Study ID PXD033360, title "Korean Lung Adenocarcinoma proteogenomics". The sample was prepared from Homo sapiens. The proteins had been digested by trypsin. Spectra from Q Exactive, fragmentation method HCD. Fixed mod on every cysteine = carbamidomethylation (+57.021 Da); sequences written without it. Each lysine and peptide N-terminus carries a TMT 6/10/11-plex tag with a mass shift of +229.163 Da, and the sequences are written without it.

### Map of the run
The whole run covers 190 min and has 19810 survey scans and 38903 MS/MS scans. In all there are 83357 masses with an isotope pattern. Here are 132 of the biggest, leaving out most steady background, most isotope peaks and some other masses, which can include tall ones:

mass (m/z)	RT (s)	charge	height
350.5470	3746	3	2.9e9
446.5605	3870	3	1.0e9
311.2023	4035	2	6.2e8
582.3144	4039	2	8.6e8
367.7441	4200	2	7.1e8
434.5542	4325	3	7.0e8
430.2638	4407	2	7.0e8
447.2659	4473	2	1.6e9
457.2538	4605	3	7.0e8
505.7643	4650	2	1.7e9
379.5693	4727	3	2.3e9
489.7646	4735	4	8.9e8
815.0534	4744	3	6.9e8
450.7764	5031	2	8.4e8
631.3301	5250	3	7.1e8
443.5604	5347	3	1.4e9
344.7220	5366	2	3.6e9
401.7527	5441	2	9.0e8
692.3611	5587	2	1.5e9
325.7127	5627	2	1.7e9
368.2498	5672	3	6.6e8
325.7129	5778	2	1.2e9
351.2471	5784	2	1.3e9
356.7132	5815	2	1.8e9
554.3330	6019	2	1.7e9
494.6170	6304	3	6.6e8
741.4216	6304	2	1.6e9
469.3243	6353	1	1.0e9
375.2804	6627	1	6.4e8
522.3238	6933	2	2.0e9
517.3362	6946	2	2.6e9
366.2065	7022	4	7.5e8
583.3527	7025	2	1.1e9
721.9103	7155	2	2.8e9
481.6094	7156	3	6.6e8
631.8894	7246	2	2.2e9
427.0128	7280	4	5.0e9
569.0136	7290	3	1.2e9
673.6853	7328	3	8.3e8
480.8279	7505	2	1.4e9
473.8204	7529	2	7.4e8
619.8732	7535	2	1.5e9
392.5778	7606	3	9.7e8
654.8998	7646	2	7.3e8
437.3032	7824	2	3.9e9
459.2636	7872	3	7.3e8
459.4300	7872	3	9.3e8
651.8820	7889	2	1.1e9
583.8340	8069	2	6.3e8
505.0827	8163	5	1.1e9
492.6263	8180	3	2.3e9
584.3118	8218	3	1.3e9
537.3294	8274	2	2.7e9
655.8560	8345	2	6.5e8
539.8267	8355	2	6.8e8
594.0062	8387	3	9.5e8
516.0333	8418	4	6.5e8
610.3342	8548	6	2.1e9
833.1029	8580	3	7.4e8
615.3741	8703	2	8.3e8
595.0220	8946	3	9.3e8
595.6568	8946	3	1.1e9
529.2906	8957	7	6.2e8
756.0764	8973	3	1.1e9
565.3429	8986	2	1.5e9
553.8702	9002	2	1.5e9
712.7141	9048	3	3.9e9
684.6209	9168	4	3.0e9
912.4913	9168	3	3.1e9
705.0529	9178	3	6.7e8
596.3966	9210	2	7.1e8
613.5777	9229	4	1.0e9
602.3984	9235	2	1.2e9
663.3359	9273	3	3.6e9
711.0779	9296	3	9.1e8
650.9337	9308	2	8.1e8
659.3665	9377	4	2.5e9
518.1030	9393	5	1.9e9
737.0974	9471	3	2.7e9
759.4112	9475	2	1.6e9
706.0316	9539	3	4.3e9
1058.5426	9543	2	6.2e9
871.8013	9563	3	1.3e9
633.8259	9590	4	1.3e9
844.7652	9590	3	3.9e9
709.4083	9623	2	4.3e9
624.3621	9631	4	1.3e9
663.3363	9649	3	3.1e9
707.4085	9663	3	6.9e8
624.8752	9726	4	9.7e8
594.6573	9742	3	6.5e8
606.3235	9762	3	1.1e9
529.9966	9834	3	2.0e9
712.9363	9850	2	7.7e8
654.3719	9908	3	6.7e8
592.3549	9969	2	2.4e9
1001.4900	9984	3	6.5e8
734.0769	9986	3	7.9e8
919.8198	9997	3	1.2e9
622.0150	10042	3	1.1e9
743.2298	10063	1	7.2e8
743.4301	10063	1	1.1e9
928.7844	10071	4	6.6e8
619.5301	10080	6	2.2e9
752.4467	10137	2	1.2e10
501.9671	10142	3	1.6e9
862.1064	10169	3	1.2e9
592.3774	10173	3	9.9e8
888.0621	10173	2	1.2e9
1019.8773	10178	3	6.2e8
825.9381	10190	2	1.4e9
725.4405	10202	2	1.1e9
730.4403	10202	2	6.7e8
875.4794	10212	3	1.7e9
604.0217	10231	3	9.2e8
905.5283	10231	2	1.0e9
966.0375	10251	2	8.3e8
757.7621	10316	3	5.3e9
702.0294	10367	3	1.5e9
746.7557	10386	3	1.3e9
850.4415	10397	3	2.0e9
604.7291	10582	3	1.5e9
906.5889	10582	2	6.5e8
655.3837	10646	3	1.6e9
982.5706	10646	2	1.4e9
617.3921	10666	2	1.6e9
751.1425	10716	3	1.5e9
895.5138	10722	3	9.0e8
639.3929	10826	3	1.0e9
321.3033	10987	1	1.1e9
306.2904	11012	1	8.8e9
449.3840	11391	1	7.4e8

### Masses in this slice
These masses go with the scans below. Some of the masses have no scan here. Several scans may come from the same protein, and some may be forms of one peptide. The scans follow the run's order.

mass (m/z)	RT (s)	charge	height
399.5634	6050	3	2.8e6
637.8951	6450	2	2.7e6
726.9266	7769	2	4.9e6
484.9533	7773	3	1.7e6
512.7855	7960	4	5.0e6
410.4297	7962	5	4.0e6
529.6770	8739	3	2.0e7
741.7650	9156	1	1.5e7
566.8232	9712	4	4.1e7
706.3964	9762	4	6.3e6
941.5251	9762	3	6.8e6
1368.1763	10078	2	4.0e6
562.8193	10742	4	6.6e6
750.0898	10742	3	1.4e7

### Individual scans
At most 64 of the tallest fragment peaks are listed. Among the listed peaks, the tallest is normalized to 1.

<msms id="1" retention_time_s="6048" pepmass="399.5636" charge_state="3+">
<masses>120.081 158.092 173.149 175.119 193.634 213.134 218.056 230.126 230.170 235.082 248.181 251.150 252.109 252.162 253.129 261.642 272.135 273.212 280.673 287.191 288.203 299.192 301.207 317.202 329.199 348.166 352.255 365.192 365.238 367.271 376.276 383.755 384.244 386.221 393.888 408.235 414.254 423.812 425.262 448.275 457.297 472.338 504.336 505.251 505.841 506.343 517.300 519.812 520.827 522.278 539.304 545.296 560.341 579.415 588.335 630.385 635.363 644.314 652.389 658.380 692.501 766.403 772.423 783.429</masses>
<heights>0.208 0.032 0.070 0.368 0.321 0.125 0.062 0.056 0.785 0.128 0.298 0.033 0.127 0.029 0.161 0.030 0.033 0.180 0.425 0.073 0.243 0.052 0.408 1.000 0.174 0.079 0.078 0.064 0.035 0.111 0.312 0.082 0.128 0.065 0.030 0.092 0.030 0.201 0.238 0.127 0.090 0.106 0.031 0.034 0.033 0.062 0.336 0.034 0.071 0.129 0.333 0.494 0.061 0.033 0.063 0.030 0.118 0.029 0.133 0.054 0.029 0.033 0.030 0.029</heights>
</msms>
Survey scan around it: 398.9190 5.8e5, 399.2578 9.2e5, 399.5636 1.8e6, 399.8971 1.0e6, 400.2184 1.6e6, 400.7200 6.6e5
Top hit: SPMLNHLR
Confidence in the match: very strong
Peak assignments: y1 at 175.119, y2 at 288.203, y3 at 425.262, y3++ at 213.134, y4 at 539.304, y5 at 652.389, y6 at 783.429, b1 at 317.202, b2 at 414.254, b3 at 545.296, b4 at 658.380, b5 at 772.423, y1-NH3 at 158.092, y3-NH3 at 408.235, y4-NH3 at 522.278, y4-NH3++ at 261.642, y5-NH3 at 635.363, y6-NH3 at 766.403, a3 at 517.300, a4 at 630.385, precursor-NH3+++ at 393.888, internal HL at 251.150, internal NH at 252.109, internal LNH at 365.192, tag ion at 230.170

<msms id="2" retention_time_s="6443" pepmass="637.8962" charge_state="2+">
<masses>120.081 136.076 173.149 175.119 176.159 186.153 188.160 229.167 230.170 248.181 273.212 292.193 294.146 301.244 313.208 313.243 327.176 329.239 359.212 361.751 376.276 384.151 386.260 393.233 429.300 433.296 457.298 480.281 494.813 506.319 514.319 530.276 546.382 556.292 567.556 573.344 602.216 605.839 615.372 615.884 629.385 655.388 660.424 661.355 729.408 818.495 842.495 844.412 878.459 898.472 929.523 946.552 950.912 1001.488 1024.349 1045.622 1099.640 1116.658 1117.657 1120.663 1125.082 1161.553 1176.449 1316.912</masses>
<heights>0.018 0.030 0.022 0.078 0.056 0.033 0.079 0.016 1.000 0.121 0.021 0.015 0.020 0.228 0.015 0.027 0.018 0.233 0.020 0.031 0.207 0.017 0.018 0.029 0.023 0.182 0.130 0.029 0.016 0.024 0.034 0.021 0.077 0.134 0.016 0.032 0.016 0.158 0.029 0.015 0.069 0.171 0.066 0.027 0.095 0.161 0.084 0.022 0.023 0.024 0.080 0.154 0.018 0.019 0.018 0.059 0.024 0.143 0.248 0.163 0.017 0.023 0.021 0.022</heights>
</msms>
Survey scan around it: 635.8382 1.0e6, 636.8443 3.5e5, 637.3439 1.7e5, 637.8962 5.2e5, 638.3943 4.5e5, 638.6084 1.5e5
Top hit: VQGTNLGK
Confidence in the match: very strong
Peak assignments: y1 at 376.276, y2 at 433.296, y3 at 546.382, y4 at 660.424, y6 at 818.495, y7 at 946.552, b1 at 329.239, b2 at 457.298, b3 at 514.319, b4 at 615.372, b5 at 729.408, b6 at 842.495, y7-NH3 at 929.523, a1 at 301.244, a2 at 429.300, precursor-NH3++ at 629.385, tag ion at 230.170

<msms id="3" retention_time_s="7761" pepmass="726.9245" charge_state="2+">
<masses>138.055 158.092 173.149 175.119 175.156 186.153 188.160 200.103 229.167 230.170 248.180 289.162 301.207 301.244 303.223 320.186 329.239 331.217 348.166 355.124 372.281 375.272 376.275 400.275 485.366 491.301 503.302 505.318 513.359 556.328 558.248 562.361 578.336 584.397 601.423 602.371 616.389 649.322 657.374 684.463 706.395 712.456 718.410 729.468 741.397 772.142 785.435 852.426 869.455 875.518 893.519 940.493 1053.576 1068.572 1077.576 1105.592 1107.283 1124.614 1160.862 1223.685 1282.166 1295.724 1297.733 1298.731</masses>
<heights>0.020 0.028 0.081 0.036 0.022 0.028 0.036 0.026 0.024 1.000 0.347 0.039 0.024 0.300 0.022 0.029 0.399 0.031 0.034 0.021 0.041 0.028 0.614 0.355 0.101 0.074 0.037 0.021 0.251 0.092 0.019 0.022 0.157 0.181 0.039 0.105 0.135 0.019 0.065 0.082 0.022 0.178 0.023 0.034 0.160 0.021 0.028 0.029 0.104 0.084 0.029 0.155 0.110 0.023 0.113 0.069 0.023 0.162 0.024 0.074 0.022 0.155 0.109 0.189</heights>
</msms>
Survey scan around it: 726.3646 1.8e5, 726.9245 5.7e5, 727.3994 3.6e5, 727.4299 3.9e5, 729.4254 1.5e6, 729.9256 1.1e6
Top hit: VALAQYSDK
Confidence in the match: very strong
Peak assignments: y1 at 376.275, y2 at 491.301, y3 at 578.336, y4 at 741.397, y5 at 869.455, y6 at 940.493, y7 at 1053.576, y8 at 1124.614, b1 at 329.239, b2 at 400.275, b3 at 513.359, b4 at 584.397, b5 at 712.456, b6 at 875.518, b8 at 1077.576, y5-NH3 at 852.426, a1 at 301.244, a2 at 372.281, a3 at 485.366, a5 at 684.463, precursor-NH3++ at 718.410, internal AQ at 200.103, tag ion at 230.170

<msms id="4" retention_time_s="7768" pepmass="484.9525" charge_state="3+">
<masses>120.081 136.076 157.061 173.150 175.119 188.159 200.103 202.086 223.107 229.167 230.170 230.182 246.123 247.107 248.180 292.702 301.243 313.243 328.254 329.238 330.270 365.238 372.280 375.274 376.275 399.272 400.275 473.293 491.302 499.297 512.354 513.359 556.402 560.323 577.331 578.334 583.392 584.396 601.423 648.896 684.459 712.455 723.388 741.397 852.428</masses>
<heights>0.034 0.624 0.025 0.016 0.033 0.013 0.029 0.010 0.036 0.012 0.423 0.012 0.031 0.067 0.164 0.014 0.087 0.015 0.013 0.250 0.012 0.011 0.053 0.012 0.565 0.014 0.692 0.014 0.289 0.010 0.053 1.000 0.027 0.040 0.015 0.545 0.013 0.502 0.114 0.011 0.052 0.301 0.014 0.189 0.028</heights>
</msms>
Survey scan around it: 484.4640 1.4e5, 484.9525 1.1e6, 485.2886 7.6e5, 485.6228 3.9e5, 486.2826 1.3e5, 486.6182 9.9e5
Same neutral mass as scan 3, in a different charge state and at about the same time. Recurring here: that scan's b2, b3, b4, b5, y1, y2, y3 and y4.
Top hit: VALAQYSDK
Confidence in the match: very strong
Peak assignments: y1 at 376.275, y2 at 491.302, y3 at 578.334, y4 at 741.397, b1 at 329.238, b2 at 400.275, b3 at 513.359, b4 at 584.396, b5 at 712.455, y2-H2O at 473.293, y3-H2O at 560.323, y4-H2O at 723.388, y5-NH3 at 852.428, a1 at 301.243, a2 at 372.280, a4 at 556.402, a5 at 684.459, internal AQ at 200.103, imm. Y at 136.076, tag ion at 230.170

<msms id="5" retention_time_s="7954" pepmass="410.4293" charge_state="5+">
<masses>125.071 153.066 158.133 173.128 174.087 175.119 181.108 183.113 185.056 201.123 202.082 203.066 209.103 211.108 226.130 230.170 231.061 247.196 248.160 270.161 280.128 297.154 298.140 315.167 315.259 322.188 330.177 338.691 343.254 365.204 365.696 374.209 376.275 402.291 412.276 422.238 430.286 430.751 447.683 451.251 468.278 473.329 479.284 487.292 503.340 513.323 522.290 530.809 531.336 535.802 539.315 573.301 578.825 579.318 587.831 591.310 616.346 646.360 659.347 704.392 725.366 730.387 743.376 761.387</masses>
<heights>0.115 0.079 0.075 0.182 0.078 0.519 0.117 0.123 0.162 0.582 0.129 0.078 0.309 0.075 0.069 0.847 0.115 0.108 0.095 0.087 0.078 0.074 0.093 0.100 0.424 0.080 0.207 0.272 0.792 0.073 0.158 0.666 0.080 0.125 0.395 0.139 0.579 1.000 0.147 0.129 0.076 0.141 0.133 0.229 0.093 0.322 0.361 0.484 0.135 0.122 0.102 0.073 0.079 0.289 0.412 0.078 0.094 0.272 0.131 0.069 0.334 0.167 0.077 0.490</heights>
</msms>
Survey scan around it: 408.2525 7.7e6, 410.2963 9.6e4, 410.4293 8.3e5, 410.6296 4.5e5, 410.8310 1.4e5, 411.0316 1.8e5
Top hit: LSTDDLNSLIAHAHRR
Confidence in the match: very strong
Peak assignments: y1 at 175.119, y3 at 468.278, y4 at 539.315, y4++ at 270.161, y5++ at 338.691, y5+++ at 226.130, y6++ at 374.209, y7++ at 430.751, y8++ at 487.292, y9++ at 530.809, y10++ at 587.831, b1 at 343.254, b2 at 430.286, b3 at 531.336, b4 at 646.360, b5 at 761.387, y3-NH3 at 451.251, y4-NH3 at 522.290, y5-NH3 at 659.347, y5-NH3++ at 330.177, y6-NH3 at 730.387, y6-NH3++ at 365.696, y7-NH3++ at 422.238, y10-H2O++ at 578.825, y10-NH3++ at 579.318, b2-H2O at 412.276, b3-H2O at 513.323, b5-H2O at 743.376, a1 at 315.259, a2 at 402.291, a3 at 503.340, internal SL-CO at 173.128, internal NS-CO at 174.087, internal AH-CO at 181.108, internal SL-H2O at 183.113, internal SL at 201.123, internal NS at 202.082, internal DD-CO at 203.066, internal AH at 209.103, internal DD at 231.061, internal LNS-H2O at 297.154, internal LNS at 315.167, internal IAH at 322.188, internal AHR at 365.204, tag ion at 230.170

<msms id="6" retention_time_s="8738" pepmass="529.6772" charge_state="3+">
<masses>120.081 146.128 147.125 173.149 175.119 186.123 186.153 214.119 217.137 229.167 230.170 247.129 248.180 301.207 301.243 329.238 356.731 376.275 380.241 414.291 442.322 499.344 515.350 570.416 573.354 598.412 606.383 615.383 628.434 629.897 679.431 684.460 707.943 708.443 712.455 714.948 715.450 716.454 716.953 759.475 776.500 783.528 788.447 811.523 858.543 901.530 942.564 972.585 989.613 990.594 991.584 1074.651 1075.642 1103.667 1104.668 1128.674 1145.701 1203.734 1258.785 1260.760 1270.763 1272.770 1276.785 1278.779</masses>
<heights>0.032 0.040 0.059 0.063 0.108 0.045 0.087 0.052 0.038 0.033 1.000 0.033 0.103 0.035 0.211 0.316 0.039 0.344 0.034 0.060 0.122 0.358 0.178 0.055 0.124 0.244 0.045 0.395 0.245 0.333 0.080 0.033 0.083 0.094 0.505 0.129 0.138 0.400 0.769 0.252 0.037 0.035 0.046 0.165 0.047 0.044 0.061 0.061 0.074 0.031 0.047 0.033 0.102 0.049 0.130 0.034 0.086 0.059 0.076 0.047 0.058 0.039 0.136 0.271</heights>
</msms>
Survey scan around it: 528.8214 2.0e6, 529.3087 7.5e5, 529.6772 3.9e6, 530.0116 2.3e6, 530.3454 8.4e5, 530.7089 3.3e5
Top hit: VLGVNVMLRK
Confidence in the match: very strong
Peak assignments: y1 at 376.275, y4 at 776.500, y6 at 989.613, y8 at 1145.701, y8++ at 573.354, y9 at 1258.785, y9++ at 629.897, b1 at 329.238, b2 at 442.322, b3 at 499.344, b4 at 598.412, b5 at 712.455, b6 at 811.523, b7 at 942.564, b9++ at 606.383, y2-NH3 at 515.350, y3-NH3 at 628.434, y4-NH3 at 759.475, y4-NH3++ at 380.241, y5-NH3 at 858.543, y6-NH3 at 972.585, y8-NH3 at 1128.674, a1 at 301.243, a4 at 570.416, a5 at 684.460, a6 at 783.528, internal VN-CO at 186.123, internal VN at 214.119, tag ion at 230.170

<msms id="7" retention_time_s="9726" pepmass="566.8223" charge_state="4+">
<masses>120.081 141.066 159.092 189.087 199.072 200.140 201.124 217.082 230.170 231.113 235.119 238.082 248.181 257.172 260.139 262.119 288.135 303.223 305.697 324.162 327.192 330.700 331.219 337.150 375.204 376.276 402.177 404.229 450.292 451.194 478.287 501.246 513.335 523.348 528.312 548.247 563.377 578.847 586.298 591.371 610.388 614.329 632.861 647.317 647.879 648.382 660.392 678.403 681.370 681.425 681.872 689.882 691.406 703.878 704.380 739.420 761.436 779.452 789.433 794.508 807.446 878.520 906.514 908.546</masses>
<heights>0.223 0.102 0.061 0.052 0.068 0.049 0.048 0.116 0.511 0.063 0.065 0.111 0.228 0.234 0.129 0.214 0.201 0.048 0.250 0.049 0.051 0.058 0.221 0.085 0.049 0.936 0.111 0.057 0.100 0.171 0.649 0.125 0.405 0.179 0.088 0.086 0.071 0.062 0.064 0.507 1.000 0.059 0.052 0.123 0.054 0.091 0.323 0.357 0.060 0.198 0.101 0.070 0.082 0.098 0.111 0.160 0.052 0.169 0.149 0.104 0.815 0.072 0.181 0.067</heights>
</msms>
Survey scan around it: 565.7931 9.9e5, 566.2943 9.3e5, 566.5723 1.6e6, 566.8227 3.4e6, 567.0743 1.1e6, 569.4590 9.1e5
Top hit: TFLSEVVGM(+15.99)FNIAPHK
Confidence in the match: strong
Peak assignments: y1 at 376.276, y2 at 513.335, y2++ at 257.172, y3 at 610.388, y3++ at 305.697, y4 at 681.425, y5 at 794.508, y6 at 908.546, y7++ at 528.312, b1 at 331.219, b2 at 478.287, b3 at 591.371, b4 at 678.403, b5 at 807.446, b6 at 906.514, b4-H2O at 660.392, b5-H2O at 789.433, a1 at 303.223, a2 at 450.292, a3 at 563.377, a5 at 779.452, a6 at 878.520, internal SE-CO at 189.087, internal SE-H2O at 199.072, internal LS at 201.124, internal SE at 217.082, internal PH at 235.119, internal FN at 262.119, internal FNI at 375.204, imm. F at 120.081, tag ion at 230.170

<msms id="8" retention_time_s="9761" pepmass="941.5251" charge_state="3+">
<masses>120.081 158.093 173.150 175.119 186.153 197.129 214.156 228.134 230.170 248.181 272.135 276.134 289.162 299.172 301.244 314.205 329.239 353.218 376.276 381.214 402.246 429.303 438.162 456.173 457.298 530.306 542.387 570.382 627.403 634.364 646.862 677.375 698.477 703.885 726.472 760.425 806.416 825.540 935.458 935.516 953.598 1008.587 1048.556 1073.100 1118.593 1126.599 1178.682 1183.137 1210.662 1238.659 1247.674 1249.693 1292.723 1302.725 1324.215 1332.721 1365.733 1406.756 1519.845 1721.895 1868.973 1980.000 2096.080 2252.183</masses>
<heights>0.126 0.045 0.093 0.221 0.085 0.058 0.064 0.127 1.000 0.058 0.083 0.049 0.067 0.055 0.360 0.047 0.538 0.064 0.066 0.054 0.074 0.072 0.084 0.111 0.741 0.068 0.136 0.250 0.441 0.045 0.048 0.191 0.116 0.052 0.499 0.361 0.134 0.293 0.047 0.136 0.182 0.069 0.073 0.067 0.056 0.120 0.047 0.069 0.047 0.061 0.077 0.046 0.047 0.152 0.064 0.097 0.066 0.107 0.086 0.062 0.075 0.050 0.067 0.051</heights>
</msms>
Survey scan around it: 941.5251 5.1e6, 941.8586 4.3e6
Top hit: VQIGVVQFSDINKEEFQLNR via the M+1 peak
Confidence in the match: very strong
Peak assignments: y1 at 175.119, y2 at 289.162, y3 at 402.246, y4 at 530.306, y5 at 677.375, y6 at 806.416, y7 at 935.458, y8 at 1292.723, y8++ at 646.862, y9 at 1406.756, y9++ at 703.885, y10 at 1519.845, y10++ at 760.425, y12 at 1721.895, y13 at 1868.973, y15++ at 1048.556, y17 at 2252.183, y17++ at 1126.599, y18++ at 1183.137, b1 at 329.239, b2 at 457.298, b3 at 570.382, b4 at 627.403, b5 at 726.472, b6 at 825.540, b7 at 953.598, b10 at 1302.725, b14++ at 1008.587, b15++ at 1073.100, b17++ at 1210.662, y1-NH3 at 158.093, y2-NH3 at 272.135, y14-NH3 at 1980.000, y19-NH3++ at 1238.659, a1 at 301.244, a2 at 429.303, a3 at 542.387, a5 at 698.477, precursor-NH3+++ at 935.516, internal VQ at 228.134, internal QF at 276.134, internal QIG at 299.172, imm. F at 120.081, tag ion at 230.170

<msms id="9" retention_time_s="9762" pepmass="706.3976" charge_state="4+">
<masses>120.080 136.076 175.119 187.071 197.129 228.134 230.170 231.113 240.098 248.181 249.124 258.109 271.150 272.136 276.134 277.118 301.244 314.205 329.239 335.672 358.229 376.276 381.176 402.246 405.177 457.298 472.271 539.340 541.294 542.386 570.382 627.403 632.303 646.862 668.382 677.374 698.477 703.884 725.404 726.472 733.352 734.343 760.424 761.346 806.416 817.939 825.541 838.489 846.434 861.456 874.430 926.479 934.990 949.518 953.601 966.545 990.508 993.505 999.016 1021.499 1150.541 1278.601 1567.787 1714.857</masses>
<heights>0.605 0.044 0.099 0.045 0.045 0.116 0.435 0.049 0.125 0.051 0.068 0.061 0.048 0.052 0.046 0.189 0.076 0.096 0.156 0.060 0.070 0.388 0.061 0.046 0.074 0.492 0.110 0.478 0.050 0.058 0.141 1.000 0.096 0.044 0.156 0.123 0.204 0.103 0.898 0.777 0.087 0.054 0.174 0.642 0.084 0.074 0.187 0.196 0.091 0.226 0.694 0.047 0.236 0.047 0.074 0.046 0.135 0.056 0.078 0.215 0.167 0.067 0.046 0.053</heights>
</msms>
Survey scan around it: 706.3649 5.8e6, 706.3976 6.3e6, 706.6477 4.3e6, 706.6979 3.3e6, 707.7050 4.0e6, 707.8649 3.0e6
Top hit: VQIGVVQFSDINKEEFQLNR via the M+1 peak
Confidence in the match: very strong
Peak assignments: y1 at 175.119, y3 at 402.246, y5 at 677.374, y6 at 806.416, y8++ at 646.862, y9++ at 703.884, y10++ at 760.424, y11++ at 817.939, y12++ at 861.456, y13++ at 934.990, y14++ at 999.016, b1 at 329.239, b2 at 457.298, b3 at 570.382, b4 at 627.403, b5 at 726.472, b6 at 825.541, b7 at 953.601, y2-H2O at 271.150, y2-NH3 at 272.136, y13-NH3++ at 926.479, y14-NH3++ at 990.508, a1 at 301.244, a3 at 542.386, a5 at 698.477, internal VQ at 228.134, internal EF-CO at 249.124, internal QF at 276.134, internal EF at 277.118, internal EFQ at 405.177, imm. F at 120.080, tag ion at 230.170

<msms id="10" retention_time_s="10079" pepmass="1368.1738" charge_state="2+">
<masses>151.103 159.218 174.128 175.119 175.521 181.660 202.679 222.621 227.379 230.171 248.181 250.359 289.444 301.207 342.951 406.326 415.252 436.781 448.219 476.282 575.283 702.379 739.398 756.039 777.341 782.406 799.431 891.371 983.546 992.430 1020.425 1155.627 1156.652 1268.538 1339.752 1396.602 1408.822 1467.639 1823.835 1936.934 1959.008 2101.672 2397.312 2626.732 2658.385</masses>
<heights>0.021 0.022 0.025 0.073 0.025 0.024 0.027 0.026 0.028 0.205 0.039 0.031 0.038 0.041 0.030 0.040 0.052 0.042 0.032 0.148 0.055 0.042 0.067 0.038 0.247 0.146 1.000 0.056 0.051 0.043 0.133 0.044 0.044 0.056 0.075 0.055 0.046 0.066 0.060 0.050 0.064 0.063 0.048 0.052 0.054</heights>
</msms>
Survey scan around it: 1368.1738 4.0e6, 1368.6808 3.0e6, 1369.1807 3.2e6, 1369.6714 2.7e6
Top hit: ANCSDNEFTQALTAAIPPESLTR
Confidence in the match: very strong
Peak assignments: y1 at 175.119, y4 at 476.282, y6 at 702.379, y7 at 799.431, y9 at 983.546, y11 at 1155.627, y13 at 1339.752, y18 at 1959.008, b1 at 301.207, b2 at 415.252, b3 at 575.283, b5 at 777.341, b6 at 891.371, b7 at 1020.425, b9 at 1268.538, b10 at 1396.602, b11 at 1467.639, b15 at 1823.835, b16 at 1936.934, y7-NH3 at 782.406, a7 at 992.430, internal FTQA at 448.219, tag ion at 230.171

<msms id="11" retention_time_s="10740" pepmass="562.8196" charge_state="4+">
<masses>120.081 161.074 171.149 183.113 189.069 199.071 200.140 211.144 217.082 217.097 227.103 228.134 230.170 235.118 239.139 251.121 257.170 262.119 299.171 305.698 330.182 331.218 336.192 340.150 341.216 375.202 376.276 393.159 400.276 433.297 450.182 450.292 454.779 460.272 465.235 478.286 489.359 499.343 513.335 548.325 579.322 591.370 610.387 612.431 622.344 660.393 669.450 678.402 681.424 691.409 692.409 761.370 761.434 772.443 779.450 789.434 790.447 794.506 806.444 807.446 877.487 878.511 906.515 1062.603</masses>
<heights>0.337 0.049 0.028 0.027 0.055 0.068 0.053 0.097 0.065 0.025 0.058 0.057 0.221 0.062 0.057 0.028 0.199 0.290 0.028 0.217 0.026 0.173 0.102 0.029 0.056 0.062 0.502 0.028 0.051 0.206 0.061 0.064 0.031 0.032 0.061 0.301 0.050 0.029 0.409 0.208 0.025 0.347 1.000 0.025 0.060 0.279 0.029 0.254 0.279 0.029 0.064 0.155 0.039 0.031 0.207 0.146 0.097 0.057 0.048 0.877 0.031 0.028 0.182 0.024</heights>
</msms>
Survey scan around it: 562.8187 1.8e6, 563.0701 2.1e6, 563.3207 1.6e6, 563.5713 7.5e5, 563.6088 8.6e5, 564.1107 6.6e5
Relative to scan 7, the neutral mass is about 16.01 Da lighter. The peaks in common include scan 7's b6, y1, y2, y2++, y3, y3++, y4 and y5.
Top hit: TFLSEVVGMFNIAPHK
Confidence in the match: very strong
Peak assignments: y1 at 376.276, y2 at 513.335, y2++ at 257.170, y3 at 610.387, y3++ at 305.698, y4 at 681.424, y4++ at 341.216, y5 at 794.506, y6++ at 454.779, y9++ at 622.344, b1 at 331.218, b2 at 478.286, b3 at 591.370, b4 at 678.402, b5 at 807.446, b6 at 906.515, b8 at 1062.603, y14-NH3++ at 877.487, b2-H2O at 460.272, b4-H2O at 660.393, b5-H2O at 789.434, a2 at 450.292, a5 at 779.450, internal GM-CO at 161.074, internal GM at 189.069, internal SE-H2O at 199.071, internal NI-CO at 200.140, internal SE at 217.082, internal NI at 228.134, internal PH at 235.118, internal FN at 262.119, internal NIA at 299.171, internal FNI at 375.202, internal MFN at 393.159, internal GMFN at 450.182, imm. F at 120.081, tag ion at 230.170

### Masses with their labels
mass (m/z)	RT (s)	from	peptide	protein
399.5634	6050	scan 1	SPMLNHLR	COL6A6
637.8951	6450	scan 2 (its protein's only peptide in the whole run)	VQGTNLGK	RPS6KB2 (rests on one peptide)
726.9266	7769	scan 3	VALAQYSDK	COL6A6
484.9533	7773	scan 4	VALAQYSDK	COL6A6
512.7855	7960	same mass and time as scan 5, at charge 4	LSTDDLNSLIAHAHRR	IMMT
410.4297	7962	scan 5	LSTDDLNSLIAHAHRR	IMMT
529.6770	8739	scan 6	VLGVNVMLRK	CRABP2
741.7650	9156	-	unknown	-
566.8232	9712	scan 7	TFLSEVVGM(+15.99)FNIAPHK	COL6A6
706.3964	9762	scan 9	VQIGVVQFSDINKEEFQLNR via the M+1 peak	COL6A6
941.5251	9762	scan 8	VQIGVVQFSDINKEEFQLNR via the M+1 peak	COL6A6
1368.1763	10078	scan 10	ANCSDNEFTQALTAAIPPESLTR	IMMT
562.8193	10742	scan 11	TFLSEVVGMFNIAPHK	COL6A6
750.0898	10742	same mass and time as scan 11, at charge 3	TFLSEVVGMFNIAPHK	COL6A6

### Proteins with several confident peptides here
- Scans 1, 3, 4, 7, 8, 9 and 11: 4 peptides of Collagen alpha-6(VI) chain (COL6A6, A6NMZ7). These scans cover residues 66-74, 88-95, 457-472 and 659-678 of its 2263 residues.
- Scans 5 and 10: 2 peptides of MICOS complex subunit MIC60 (IMMT, Q16891). These scans cover residues 396-411 and 601-623 of its 758 residues.